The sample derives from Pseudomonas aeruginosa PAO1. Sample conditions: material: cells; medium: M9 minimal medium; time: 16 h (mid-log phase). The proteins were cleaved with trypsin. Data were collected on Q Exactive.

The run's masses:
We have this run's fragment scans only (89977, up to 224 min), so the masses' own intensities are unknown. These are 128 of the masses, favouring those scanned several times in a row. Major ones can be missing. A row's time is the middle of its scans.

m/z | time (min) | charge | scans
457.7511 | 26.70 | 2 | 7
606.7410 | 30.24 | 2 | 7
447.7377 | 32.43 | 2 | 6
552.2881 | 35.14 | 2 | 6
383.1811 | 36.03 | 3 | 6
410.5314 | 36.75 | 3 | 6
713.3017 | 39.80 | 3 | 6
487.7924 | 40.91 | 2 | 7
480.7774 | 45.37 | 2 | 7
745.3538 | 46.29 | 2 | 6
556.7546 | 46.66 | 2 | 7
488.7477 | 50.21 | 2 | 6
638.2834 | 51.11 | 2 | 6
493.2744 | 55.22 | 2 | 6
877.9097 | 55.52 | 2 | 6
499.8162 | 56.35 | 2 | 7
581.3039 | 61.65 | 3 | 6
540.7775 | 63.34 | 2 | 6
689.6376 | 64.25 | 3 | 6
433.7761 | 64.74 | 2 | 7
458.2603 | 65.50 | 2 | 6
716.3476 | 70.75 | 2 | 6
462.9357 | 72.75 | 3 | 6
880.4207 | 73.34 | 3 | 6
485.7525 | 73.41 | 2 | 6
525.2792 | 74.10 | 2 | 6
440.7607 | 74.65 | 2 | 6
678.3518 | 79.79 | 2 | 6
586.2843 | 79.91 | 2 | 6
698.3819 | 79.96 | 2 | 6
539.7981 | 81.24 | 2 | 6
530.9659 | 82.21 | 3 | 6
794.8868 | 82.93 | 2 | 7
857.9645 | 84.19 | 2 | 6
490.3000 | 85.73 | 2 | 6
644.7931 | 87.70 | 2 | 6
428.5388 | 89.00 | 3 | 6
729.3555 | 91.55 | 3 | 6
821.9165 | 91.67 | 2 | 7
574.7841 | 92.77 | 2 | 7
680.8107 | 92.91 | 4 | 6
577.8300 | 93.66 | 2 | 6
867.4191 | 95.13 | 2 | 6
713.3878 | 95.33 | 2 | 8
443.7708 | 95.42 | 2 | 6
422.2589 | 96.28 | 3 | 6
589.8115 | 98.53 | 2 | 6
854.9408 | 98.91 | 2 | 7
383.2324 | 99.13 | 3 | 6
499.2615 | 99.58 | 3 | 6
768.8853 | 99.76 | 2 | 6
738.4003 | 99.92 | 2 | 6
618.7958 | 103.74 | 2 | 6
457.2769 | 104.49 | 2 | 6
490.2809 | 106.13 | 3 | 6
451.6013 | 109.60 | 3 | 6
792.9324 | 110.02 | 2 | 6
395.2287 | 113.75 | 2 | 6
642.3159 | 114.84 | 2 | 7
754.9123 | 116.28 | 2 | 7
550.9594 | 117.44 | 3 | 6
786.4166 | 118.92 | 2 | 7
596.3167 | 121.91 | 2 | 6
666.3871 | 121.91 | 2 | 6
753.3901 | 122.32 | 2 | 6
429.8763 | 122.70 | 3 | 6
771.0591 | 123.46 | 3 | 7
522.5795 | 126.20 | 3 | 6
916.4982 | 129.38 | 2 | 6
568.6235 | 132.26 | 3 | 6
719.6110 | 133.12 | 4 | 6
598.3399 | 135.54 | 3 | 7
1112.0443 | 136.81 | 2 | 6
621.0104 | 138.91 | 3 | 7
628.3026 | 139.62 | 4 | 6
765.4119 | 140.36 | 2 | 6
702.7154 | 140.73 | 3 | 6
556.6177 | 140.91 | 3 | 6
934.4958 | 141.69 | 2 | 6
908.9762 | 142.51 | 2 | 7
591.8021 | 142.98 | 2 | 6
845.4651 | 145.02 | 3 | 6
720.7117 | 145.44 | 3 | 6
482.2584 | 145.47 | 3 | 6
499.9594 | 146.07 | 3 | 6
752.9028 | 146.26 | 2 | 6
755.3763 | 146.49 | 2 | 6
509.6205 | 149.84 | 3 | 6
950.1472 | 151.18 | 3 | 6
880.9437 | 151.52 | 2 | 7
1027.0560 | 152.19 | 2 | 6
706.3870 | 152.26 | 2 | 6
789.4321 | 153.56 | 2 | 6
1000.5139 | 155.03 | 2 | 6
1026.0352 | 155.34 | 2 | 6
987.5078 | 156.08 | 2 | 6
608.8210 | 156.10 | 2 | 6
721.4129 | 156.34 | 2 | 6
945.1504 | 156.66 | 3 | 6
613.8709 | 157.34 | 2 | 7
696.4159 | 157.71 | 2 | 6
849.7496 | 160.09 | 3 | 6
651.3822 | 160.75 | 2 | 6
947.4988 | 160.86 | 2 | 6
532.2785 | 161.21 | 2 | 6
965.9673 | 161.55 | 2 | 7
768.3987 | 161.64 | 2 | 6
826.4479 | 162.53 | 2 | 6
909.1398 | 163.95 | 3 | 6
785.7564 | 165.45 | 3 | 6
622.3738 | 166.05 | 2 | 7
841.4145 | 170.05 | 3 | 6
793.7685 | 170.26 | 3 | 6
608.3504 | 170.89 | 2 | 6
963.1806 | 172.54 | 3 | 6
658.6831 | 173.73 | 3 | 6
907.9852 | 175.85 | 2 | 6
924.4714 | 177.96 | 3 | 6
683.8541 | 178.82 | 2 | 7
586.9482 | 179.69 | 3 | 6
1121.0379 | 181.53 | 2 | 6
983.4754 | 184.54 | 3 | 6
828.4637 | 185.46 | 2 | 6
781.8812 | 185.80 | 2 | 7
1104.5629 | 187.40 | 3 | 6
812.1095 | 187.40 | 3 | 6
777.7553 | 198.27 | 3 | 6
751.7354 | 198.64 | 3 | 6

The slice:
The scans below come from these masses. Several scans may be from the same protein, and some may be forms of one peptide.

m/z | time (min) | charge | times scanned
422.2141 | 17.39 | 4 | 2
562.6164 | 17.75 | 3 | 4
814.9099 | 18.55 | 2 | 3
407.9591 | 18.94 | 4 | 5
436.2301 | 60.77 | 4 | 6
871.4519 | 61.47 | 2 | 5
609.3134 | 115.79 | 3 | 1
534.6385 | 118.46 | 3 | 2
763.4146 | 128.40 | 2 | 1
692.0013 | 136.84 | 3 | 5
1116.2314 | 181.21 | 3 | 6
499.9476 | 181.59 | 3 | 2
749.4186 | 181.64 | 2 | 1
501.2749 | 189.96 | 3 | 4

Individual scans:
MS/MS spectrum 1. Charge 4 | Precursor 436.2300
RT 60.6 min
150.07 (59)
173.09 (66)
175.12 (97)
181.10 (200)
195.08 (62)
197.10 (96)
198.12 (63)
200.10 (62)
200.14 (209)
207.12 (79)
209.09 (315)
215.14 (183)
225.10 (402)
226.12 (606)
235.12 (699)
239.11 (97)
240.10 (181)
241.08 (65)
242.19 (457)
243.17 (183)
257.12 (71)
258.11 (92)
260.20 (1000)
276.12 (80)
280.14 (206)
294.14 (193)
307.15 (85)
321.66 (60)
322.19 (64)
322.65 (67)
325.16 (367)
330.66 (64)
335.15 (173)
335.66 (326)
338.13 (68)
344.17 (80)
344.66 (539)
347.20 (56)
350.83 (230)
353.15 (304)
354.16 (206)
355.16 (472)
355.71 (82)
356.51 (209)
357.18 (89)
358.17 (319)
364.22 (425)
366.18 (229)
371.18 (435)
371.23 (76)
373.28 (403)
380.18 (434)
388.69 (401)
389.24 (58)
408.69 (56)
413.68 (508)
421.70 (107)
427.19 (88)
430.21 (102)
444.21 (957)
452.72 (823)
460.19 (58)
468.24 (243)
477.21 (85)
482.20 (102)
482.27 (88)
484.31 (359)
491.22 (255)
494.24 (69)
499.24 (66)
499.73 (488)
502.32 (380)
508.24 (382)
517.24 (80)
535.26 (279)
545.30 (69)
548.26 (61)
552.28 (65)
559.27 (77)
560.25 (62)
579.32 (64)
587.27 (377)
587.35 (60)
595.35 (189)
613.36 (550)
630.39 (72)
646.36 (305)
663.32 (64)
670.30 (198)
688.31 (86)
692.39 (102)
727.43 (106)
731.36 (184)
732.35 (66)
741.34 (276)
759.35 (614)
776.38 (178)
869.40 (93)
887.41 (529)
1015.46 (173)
Ranked matches:
* GASHPHTAQQPQELKI 99%
From: Large ribosomal subunit protein uL13 (rplM, Q9HVY2)
Annotation: internal-TA at 173.09, internal-SH-CO at 197.10, internal-QP-CO at 198.12, internal-AQ at 200.10, internal-HP-CO at 207.12, internal-SH at 225.10, internal-QP at 226.12, internal-HP at 235.12, internal-HT at 239.11, internal-QE-H2O at 240.10, y2-H2O at 242.19, y2-NH3 at 243.17, internal-QQ at 257.12, internal-QE at 258.11, y2 at 260.20, b6^2+ at 294.14, a4 at 325.16, b4-H2O at 335.15, b7-H2O^2+ at 335.66, b7^2+ at 344.66, b4 at 353.15, internal-PQE at 355.16, y6-NH3^2+ at 355.71, y6^2+ at 364.22, b8-H2O^2+ at 371.18, internal-ELK at 371.23, y3 at 373.28, b8^2+ at 380.18, b9^2+ at 444.21, internal-PQEL at 468.24, y4-H2O at 484.31, b10-H2O^2+ at 499.24, b10-NH3^2+ at 499.73, y4 at 502.32, b10^2+ at 508.24, internal-PHTAQ at 535.26, b11-NH3^2+ at 548.26, a6 at 559.27, b6 at 587.27, y5-NH3 at 613.36, y5 at 630.39, internal-PHTAQQ at 663.32, b7-H2O at 670.30, b7 at 688.31, y6 at 727.43, a8 at 731.36, b8-H2O at 741.34, b8 at 759.35, b9-H2O at 869.40, b9 at 887.41, b10 at 1015.46

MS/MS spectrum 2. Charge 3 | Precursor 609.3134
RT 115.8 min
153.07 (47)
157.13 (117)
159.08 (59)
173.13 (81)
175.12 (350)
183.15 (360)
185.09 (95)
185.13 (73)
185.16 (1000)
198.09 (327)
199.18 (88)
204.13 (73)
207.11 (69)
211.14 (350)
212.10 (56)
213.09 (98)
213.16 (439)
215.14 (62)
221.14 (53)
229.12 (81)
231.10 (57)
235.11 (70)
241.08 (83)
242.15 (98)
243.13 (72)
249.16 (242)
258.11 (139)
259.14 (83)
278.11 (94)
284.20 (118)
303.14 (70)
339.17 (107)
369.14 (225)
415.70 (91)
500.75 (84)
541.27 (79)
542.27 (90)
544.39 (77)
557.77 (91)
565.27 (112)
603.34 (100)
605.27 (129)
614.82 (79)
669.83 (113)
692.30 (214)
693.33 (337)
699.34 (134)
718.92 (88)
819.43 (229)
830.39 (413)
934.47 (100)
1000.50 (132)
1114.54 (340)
Ranked matches:
* VLEEQLNGLHQEFNR 99%
From: Phosphate transport system permease protein PstA (pstA, Q9HTJ5)
Annotation: y1 at 175.12, a2 at 185.16, b2 at 213.16, internal-LE-CO at 215.14, internal-QL at 242.15, internal-LE at 243.13, internal-EQ at 258.11, y6^2+ at 415.70, y8^2+ at 500.75, y9^2+ at 557.77, y4 at 565.27, y11-NH3^2+ at 669.83, y5 at 693.33, y6 at 830.39, y8 at 1000.50, y9 at 1114.54

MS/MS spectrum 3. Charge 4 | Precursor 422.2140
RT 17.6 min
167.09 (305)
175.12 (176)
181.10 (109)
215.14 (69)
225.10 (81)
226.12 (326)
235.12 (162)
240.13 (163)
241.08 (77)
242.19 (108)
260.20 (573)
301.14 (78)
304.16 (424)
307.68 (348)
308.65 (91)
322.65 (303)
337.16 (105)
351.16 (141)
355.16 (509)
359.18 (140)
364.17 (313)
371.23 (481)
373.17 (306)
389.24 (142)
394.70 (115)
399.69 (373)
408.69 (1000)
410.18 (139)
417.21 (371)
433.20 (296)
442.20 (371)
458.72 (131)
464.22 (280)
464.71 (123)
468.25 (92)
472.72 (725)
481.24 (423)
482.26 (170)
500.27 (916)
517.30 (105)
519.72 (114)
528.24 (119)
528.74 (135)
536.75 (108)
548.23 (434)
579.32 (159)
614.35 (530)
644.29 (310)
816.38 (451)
Ranked matches:
* GASH(cam)PHTAQQPQELK 50%
* GASHPH(cam)TAQQPQELK 15%
* (cam)-GASHPHTAQQPQELK 10%
* something unlisted 25%
Too few site-determining ions to place the modification firmly.
From: Large ribosomal subunit protein uL13 (rplM, Q9HVY2), if the peptide is right
Annotation for the first candidate: internal-QP at 226.12, internal-PH at 235.12, y2-H2O at 242.19, y2 at 260.20, y5^2+ at 307.68, b6^2+ at 322.65, internal-PQE at 355.16, b7-H2O^2+ at 364.17, y3-H2O at 371.23, b7^2+ at 373.17, y3 at 389.24, b8-H2O^2+ at 399.69, b8^2+ at 408.69, b4 at 410.18, b12^3+ at 433.20, b9-NH3^2+ at 464.22, internal-PQEL at 468.25, b9^2+ at 472.72, y4-NH3 at 500.27, y4 at 517.30, b10-NH3^2+ at 528.24, b10-NH3^2+ M+1 at 528.74, b10^2+ at 536.75, y5 at 614.35, b6 at 644.29, b8 at 816.38

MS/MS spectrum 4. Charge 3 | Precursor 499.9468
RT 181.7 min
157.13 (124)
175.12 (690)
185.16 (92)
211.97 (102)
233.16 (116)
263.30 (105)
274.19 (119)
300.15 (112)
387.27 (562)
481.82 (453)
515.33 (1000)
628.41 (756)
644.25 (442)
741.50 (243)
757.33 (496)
Ranked matches:
* DPTSGEGLLLQLVR 99%
From: Coenzyme A biosynthesis bifunctional protein CoaBC (coaC, Q9HTN4)
Annotation: y1 at 175.12, y2 at 274.19, internal-EGL at 300.15, y3 at 387.27, y4 at 515.33, y5 at 628.41, b7 at 644.25, y6 at 741.50, b8 at 757.33

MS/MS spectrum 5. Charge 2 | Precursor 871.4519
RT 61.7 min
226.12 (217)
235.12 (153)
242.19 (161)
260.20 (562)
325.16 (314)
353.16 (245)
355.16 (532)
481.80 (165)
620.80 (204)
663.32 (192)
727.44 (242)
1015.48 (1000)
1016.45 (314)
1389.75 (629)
The same neutral mass as scan 1, at another charge. The peaks in common include that scan's b4, b10, y2 and y6.
Ranked matches:
* GASHPHTAQQPQELKI 90%
From: Large ribosomal subunit protein uL13 (rplM, Q9HVY2)
Annotation: internal-QP at 226.12, internal-HP at 235.12, y2-H2O at 242.19, y2 at 260.20, a4 at 325.16, b4 at 353.16, internal-PQE at 355.16, b12^2+ at 620.80, internal-PHTAQQ at 663.32, y6 at 727.44, b10 at 1015.48, y12 at 1389.75

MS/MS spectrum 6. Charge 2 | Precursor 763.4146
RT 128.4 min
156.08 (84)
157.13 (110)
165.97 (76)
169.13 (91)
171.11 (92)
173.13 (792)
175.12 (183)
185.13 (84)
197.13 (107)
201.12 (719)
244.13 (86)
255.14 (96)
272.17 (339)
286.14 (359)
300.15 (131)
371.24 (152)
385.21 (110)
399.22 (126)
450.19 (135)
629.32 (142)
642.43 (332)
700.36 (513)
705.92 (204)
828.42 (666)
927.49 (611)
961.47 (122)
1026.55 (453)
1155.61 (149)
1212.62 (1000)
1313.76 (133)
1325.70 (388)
Ranked matches:
* TVIGEVVQAEEVPR 99%
From: Phosphate transport system permease protein PstA (pstA, Q9HTJ5)
Annotation: internal-VP-CO at 169.13, internal-IG at 171.11, a2 at 173.13, y1 at 175.12, internal-VP at 197.13, b2 at 201.12, y2-NH3 at 255.14, y2 at 272.17, internal-GEV at 286.14, internal-IGE at 300.15, y3 at 371.24, internal-GEVV at 385.21, internal-VIGE at 399.22, y5 at 629.32, y6 at 700.36, y7 at 828.42, y8 at 927.49, b10 at 1026.55, y11 at 1212.62, y12 at 1325.70

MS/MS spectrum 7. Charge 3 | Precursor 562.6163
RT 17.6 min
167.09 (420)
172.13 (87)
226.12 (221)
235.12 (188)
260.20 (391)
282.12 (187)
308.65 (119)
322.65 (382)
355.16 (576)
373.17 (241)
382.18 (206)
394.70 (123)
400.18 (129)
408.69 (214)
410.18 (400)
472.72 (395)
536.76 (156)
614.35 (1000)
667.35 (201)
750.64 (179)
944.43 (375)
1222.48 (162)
Ranked matches:
* GASHPH(cam)TAQQPQELK 50%
* (cam)-GASHPHTAQQPQELK 10%
* GASH(cam)PHTAQQPQELK 10%
* something unlisted 30%
Too few site-determining ions to place the modification firmly.
From: Large ribosomal subunit protein uL13 (rplM, Q9HVY2), if the peptide is right
Annotation for the first candidate: internal-QP at 226.12, internal-HP at 235.12, y2 at 260.20, b6^2+ at 322.65, internal-PQE at 355.16, b7^2+ at 373.17, b8^2+ at 408.69, b9^2+ at 472.72, y5 at 614.35, y11^2+ at 667.35, b9 at 944.43

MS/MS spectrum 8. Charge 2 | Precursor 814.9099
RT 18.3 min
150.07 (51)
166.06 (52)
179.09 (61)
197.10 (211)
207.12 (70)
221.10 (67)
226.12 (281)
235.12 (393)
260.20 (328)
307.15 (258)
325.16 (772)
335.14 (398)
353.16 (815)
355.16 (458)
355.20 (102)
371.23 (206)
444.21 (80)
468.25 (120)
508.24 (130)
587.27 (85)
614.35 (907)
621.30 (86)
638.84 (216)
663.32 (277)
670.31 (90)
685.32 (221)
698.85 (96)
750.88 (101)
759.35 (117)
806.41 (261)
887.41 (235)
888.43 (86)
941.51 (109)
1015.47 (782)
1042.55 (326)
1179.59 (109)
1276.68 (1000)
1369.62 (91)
Relative to scan 5, this peptide measures about 113.08 Da lighter. The peaks in common include scan 5's b4 and b10. Shifted by that mass: scan 5's y6 to 614.35 (y5 here), y12 to 1276.68 (y11 here).
Ranked matches:
* GASHPHTAQQPQELK 99%
From: Large ribosomal subunit protein uL13 (rplM, Q9HVY2)
Annotation: internal-HP-CO at 207.12, internal-QP at 226.12, internal-HP at 235.12, y2 at 260.20, a4 at 325.16, b4-H2O at 335.14, b4 at 353.16, internal-PQE at 355.16, y3-H2O at 371.23, b9^2+ at 444.21, internal-PQEL at 468.25, b10^2+ at 508.24, b6 at 587.27, y5 at 614.35, y11^2+ at 638.84, internal-PHTAQQ at 663.32, b7-H2O at 670.31, b13^2+ at 685.32, y12-NH3^2+ at 698.85, y13^2+ at 750.88, b8 at 759.35, parent-NH3^2+ at 806.41, b9 at 887.41, y8 at 941.51, b10 at 1015.47, y9 at 1042.55, y10 at 1179.59, y11 at 1276.68, b13 at 1369.62

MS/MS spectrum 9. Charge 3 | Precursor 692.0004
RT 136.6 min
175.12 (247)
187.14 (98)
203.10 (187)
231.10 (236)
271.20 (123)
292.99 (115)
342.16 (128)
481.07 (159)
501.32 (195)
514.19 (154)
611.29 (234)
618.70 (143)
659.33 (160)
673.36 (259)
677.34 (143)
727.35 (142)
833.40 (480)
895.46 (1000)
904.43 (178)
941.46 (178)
Ranked matches:
* GFHLFGPAAGSQAC(cam)GDVGLGR 90%
From: Coenzyme A biosynthesis bifunctional protein CoaBC (coaC, Q9HTN4)
Annotation: y1 at 175.12, b3 at 342.16, y5 at 501.32, b6 at 659.33, y7 at 673.36, y8 at 833.40, y9 at 904.43

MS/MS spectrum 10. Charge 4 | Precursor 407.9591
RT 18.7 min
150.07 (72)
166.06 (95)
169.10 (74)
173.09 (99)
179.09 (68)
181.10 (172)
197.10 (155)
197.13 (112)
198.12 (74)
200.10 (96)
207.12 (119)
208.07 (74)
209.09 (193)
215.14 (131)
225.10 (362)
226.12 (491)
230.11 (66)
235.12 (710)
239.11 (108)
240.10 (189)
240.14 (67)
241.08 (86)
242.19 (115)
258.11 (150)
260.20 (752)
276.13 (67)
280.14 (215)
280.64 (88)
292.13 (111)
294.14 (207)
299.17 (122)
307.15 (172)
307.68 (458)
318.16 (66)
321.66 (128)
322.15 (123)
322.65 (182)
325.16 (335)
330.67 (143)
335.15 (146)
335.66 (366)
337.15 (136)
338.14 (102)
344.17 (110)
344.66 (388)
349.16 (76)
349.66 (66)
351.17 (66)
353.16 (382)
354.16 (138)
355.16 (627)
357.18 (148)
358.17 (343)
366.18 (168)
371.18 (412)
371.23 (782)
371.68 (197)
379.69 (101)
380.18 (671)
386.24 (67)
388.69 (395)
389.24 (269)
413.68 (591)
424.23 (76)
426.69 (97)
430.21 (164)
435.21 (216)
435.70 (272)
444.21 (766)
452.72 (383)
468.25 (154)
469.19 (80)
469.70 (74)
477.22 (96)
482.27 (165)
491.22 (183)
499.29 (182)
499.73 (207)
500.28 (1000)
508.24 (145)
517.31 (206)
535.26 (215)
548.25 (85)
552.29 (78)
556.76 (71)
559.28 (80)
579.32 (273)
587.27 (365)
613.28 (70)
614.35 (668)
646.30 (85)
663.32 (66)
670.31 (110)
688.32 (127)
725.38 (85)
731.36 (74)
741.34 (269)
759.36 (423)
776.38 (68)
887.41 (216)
The same neutral mass as scan 8, at another charge and at about the same time. Recurring here: scan 8's b4, b6, b8, b9, b9^2+, b10^2+, y2 and y5.
Ranked matches:
* GASHPHTAQQPQELK 99%
From: Large ribosomal subunit protein uL13 (rplM, Q9HVY2)
Annotation: internal-TA at 173.09, internal-SH-CO at 197.10, internal-QP-CO at 198.12, internal-AQ at 200.10, internal-HP-CO at 207.12, internal-SH at 225.10, internal-QP at 226.12, b7^3+ at 230.11, internal-HP at 235.12, internal-HT at 239.11, internal-QE-H2O at 240.10, y2-H2O at 242.19, internal-QE at 258.11, y2 at 260.20, b6^2+ at 294.14, y5-NH3^2+ at 299.17, y5^2+ at 307.68, internal-SHP at 322.15, a4 at 325.16, b4-H2O at 335.15, b7-H2O^2+ at 335.66, internal-PQE-H2O at 337.15, b7^2+ at 344.66, b4 at 353.16, internal-PQE at 355.16, b8-H2O^2+ at 371.18, y3-H2O at 371.23, b8^2+ at 380.18, y3 at 389.24, b9-H2O^2+ at 435.21, b9-NH3^2+ at 435.70, b9^2+ at 444.21, y4-H2O at 499.29, b10-NH3^2+ at 499.73, y4-NH3 at 500.28, b10^2+ at 508.24, internal-PHTAQ at 535.26, b11-NH3^2+ at 548.25, b11^2+ at 556.76, a6 at 559.28, b6 at 587.27, y5 at 614.35, internal-PHTAQQ at 663.32, b7-H2O at 670.31, b7 at 688.32, y6-NH3 at 725.38, a8 at 731.36, b8-H2O at 741.34, b8 at 759.36, b9 at 887.41

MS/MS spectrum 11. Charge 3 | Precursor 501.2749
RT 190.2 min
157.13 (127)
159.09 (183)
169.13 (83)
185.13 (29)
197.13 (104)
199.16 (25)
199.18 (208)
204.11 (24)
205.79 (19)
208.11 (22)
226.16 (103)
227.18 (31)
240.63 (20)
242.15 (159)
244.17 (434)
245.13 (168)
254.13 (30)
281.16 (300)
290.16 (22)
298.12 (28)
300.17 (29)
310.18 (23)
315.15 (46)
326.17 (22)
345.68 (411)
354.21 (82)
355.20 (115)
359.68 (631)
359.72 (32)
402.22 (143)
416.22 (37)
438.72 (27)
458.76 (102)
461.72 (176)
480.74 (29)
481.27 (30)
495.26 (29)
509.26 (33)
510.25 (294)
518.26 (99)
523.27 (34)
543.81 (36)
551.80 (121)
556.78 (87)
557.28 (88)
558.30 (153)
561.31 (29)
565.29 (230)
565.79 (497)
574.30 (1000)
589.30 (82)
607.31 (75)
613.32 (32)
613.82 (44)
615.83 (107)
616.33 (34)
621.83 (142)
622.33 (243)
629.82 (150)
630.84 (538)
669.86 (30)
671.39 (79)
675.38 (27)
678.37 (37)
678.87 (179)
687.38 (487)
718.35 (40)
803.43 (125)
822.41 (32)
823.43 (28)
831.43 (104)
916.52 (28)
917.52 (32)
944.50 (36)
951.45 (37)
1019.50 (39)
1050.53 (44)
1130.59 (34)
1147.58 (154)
Ranked matches: unassigned

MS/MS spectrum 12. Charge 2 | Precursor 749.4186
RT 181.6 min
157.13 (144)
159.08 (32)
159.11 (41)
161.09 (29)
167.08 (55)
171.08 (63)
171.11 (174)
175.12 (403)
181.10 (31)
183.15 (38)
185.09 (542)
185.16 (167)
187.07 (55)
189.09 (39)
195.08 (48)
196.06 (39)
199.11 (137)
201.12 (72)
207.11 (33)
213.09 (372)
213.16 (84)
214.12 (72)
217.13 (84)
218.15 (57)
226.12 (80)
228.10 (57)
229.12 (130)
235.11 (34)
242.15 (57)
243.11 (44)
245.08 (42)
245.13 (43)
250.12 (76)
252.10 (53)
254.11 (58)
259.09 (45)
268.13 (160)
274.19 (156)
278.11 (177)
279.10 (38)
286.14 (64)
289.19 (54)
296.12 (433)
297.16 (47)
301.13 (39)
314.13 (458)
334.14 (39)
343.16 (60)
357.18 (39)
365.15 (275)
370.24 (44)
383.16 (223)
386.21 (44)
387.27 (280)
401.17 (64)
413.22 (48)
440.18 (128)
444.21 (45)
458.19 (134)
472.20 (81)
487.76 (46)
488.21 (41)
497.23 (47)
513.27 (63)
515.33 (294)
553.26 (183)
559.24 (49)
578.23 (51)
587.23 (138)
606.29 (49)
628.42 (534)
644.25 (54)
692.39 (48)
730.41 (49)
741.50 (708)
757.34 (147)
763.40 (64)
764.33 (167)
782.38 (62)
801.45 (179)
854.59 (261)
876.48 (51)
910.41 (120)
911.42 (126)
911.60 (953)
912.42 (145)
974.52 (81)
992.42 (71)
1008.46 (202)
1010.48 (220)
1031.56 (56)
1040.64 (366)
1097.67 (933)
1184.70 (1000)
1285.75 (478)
The same neutral mass as scan 4, at another charge and at about the same time. Recurring here: scan 4's b7, b8, y1, y2, y3, y4, y5 and y6.
Ranked matches:
* DPTSGEGLLLQLVR 99%
From: Coenzyme A biosynthesis bifunctional protein CoaBC (coaC, Q9HTN4)
Annotation: internal-TS-CO at 161.09, internal-TS-H2O at 171.08, internal-GL at 171.11, y1 at 175.12, internal-PT-H2O at 181.10, a2 at 185.09, internal-LV-CO at 185.16, internal-TS at 189.09, b2-H2O at 195.08, internal-PT at 199.11, b2 at 213.09, internal-LV at 213.16, internal-LQ at 242.15, y2 at 274.19, a3 at 286.14, b3-H2O at 296.12, b3 at 314.13, internal-PTSG at 343.16, internal-GEGL at 357.18, y3-NH3 at 370.24, b4-H2O at 383.16, y3 at 387.27, b4 at 401.17, b5-H2O at 440.18, b5 at 458.19, internal-PTSGE at 472.20, y4 at 515.33, a6 at 559.24, b6 at 587.23, y5 at 628.42, b7 at 644.25, y6 at 741.50, b8 at 757.34, y7 at 854.59, y8 at 911.60, y9 at 1040.64, y10 at 1097.67, y11 at 1184.70, y12 at 1285.75
Likely co-fragmented peptide: DAFMLHYNFPPFSVGEC(cam)GR [z=3] - b2 at 187.07, b3 at 334.14, y5 at 578.23, y7 at 764.33, b8 at 992.42, y9 at 1008.46

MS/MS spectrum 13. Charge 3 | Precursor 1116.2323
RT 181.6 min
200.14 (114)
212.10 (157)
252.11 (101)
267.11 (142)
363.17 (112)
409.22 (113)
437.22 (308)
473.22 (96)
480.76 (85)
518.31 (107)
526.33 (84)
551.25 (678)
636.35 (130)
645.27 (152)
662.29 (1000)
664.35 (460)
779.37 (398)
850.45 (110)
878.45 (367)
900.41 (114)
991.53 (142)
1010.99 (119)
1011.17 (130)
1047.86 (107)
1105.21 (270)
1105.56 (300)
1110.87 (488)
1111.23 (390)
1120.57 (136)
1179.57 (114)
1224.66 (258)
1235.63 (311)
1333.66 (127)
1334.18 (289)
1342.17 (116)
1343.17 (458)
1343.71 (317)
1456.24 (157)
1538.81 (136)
Ranked matches: unknown

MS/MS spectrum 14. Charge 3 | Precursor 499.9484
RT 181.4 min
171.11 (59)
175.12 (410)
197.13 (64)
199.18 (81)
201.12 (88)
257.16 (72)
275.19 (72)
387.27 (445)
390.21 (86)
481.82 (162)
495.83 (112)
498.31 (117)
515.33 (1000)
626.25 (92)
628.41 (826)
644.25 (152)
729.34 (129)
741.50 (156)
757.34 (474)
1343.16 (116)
The same neutral mass as scan 12, at another charge and at about the same time. Recurring here: scan 12's b7, b8, y1, y3, y4, y5 and y6.
Ranked matches:
* DPTSGEGLLLQLVR 90%
From: Coenzyme A biosynthesis bifunctional protein CoaBC (coaC, Q9HTN4)
Annotation: internal-GL at 171.11, y1 at 175.12, y2-NH3 at 257.16, y3 at 387.27, y4-NH3 at 498.31, y4 at 515.33, b7-H2O at 626.25, y5 at 628.41, b7 at 644.25, a8 at 729.34, y6 at 741.50, b8 at 757.34

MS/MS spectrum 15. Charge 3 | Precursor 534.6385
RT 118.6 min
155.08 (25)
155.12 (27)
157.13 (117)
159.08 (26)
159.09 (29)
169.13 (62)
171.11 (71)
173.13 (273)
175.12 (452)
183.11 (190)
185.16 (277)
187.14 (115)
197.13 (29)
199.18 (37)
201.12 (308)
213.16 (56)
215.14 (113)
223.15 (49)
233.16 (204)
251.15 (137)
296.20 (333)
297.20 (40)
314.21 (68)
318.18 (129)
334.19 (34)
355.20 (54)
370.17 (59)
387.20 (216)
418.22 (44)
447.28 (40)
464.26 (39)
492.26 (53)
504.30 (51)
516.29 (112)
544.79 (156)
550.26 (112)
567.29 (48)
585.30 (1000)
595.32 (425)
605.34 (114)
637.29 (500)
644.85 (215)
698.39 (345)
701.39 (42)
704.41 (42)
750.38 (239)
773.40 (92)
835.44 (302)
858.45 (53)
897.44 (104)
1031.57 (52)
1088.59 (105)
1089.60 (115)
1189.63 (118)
Ranked matches:
* VTLVTGPVHLPTPDR 99%
From: Coenzyme A biosynthesis bifunctional protein CoaBC (coaC, Q9HTN4)
Annotation: internal-GP at 155.08, internal-TG at 159.08, internal-PV-CO at 169.13, a2 at 173.13, y1 at 175.12, b2-H2O at 183.11, internal-LV-CO at 185.16, internal-TL-CO at 187.14, internal-PV at 197.13, b2 at 201.12, internal-LV at 213.16, internal-TL at 215.14, internal-HL-CO at 223.15, internal-HL at 251.15, b3-H2O at 296.20, b3 at 314.21, internal-PVH at 334.19, internal-VTGP at 355.20, y3-NH3 at 370.17, y3 at 387.20, y7^2+ at 418.22, y9^2+ at 516.29, y10^2+ at 544.79, y5-H2O at 567.29, y5 at 585.30, y11^2+ at 595.32, y12^2+ at 644.85, y6 at 698.39, y13^2+ at 701.39, y7 at 835.44, y9 at 1031.57, y10 at 1088.59, y10 M+1 at 1089.60, y11 at 1189.63
Likely co-fragmented peptide: GLFISYPDR [z=2] - b2 at 171.11, b3 at 318.18, y4 at 550.26, y5 at 637.29, y6 at 750.38, y7 at 897.44

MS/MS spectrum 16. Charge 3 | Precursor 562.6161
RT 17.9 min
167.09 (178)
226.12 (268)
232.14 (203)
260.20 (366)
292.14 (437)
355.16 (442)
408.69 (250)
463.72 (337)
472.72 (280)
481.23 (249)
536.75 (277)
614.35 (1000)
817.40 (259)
Ranked matches:
* GASH(cam)PHTAQQPQELK 20%
* GASHPH(cam)TAQQPQELK 20%
* something unlisted 60%
Too few site-determining ions to place the modification firmly.
From: Large ribosomal subunit protein uL13 (rplM, Q9HVY2), if the peptide is right
Annotation for the first candidate: internal-QP at 226.12, y2 at 260.20, internal-H(cam)P at 292.14, internal-PQE at 355.16, b8^2+ at 408.69, b9-H2O^2+ at 463.72, b9^2+ at 472.72, b10^2+ at 536.75, y5 at 614.35

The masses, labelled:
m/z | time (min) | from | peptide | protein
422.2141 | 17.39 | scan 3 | GASH(cam)PHTAQQPQELK (only a guess) | rplM, if the peptide is right
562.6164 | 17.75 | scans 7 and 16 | GASHPH(cam)TAQQPQELK (uncertain) | rplM, if the peptide is right
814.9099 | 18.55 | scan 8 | GASHPHTAQQPQELK | rplM
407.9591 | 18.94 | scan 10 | GASHPHTAQQPQELK | rplM
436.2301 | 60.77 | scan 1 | GASHPHTAQQPQELKI | rplM
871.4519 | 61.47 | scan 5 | GASHPHTAQQPQELKI | rplM
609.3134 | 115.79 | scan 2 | VLEEQLNGLHQEFNR | pstA
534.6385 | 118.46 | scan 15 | VTLVTGPVHLPTPDR | coaC
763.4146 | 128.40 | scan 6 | TVIGEVVQAEEVPR | pstA
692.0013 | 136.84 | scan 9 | GFHLFGPAAGSQAC(cam)GDVGLGR | coaC
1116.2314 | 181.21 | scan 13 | unknown | -
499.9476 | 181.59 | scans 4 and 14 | DPTSGEGLLLQLVR | coaC
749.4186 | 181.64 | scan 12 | DPTSGEGLLLQLVR | coaC
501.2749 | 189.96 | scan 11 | unknown | -

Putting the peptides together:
- Scans 1, 5, 8 and 10: 2 peptides of Large ribosomal subunit protein uL13 (rplM, Q9HVY2). These scans cover residues 127-142 of its 142 residues. Scans 3, 7 and 16 may belong here too.
- Scans 2 and 6: 2 peptides of Phosphate transport system permease protein PstA (pstA, Q9HTJ5). These scans cover residues 67-80 and 233-247 of its 558 residues.
- Scans 4, 9, 12, 14 and 15: 3 peptides of Coenzyme A biosynthesis bifunctional protein CoaBC (coaC, Q9HTN4). These scans cover residues 146-166, 231-245 and 292-305 of its 402 residues.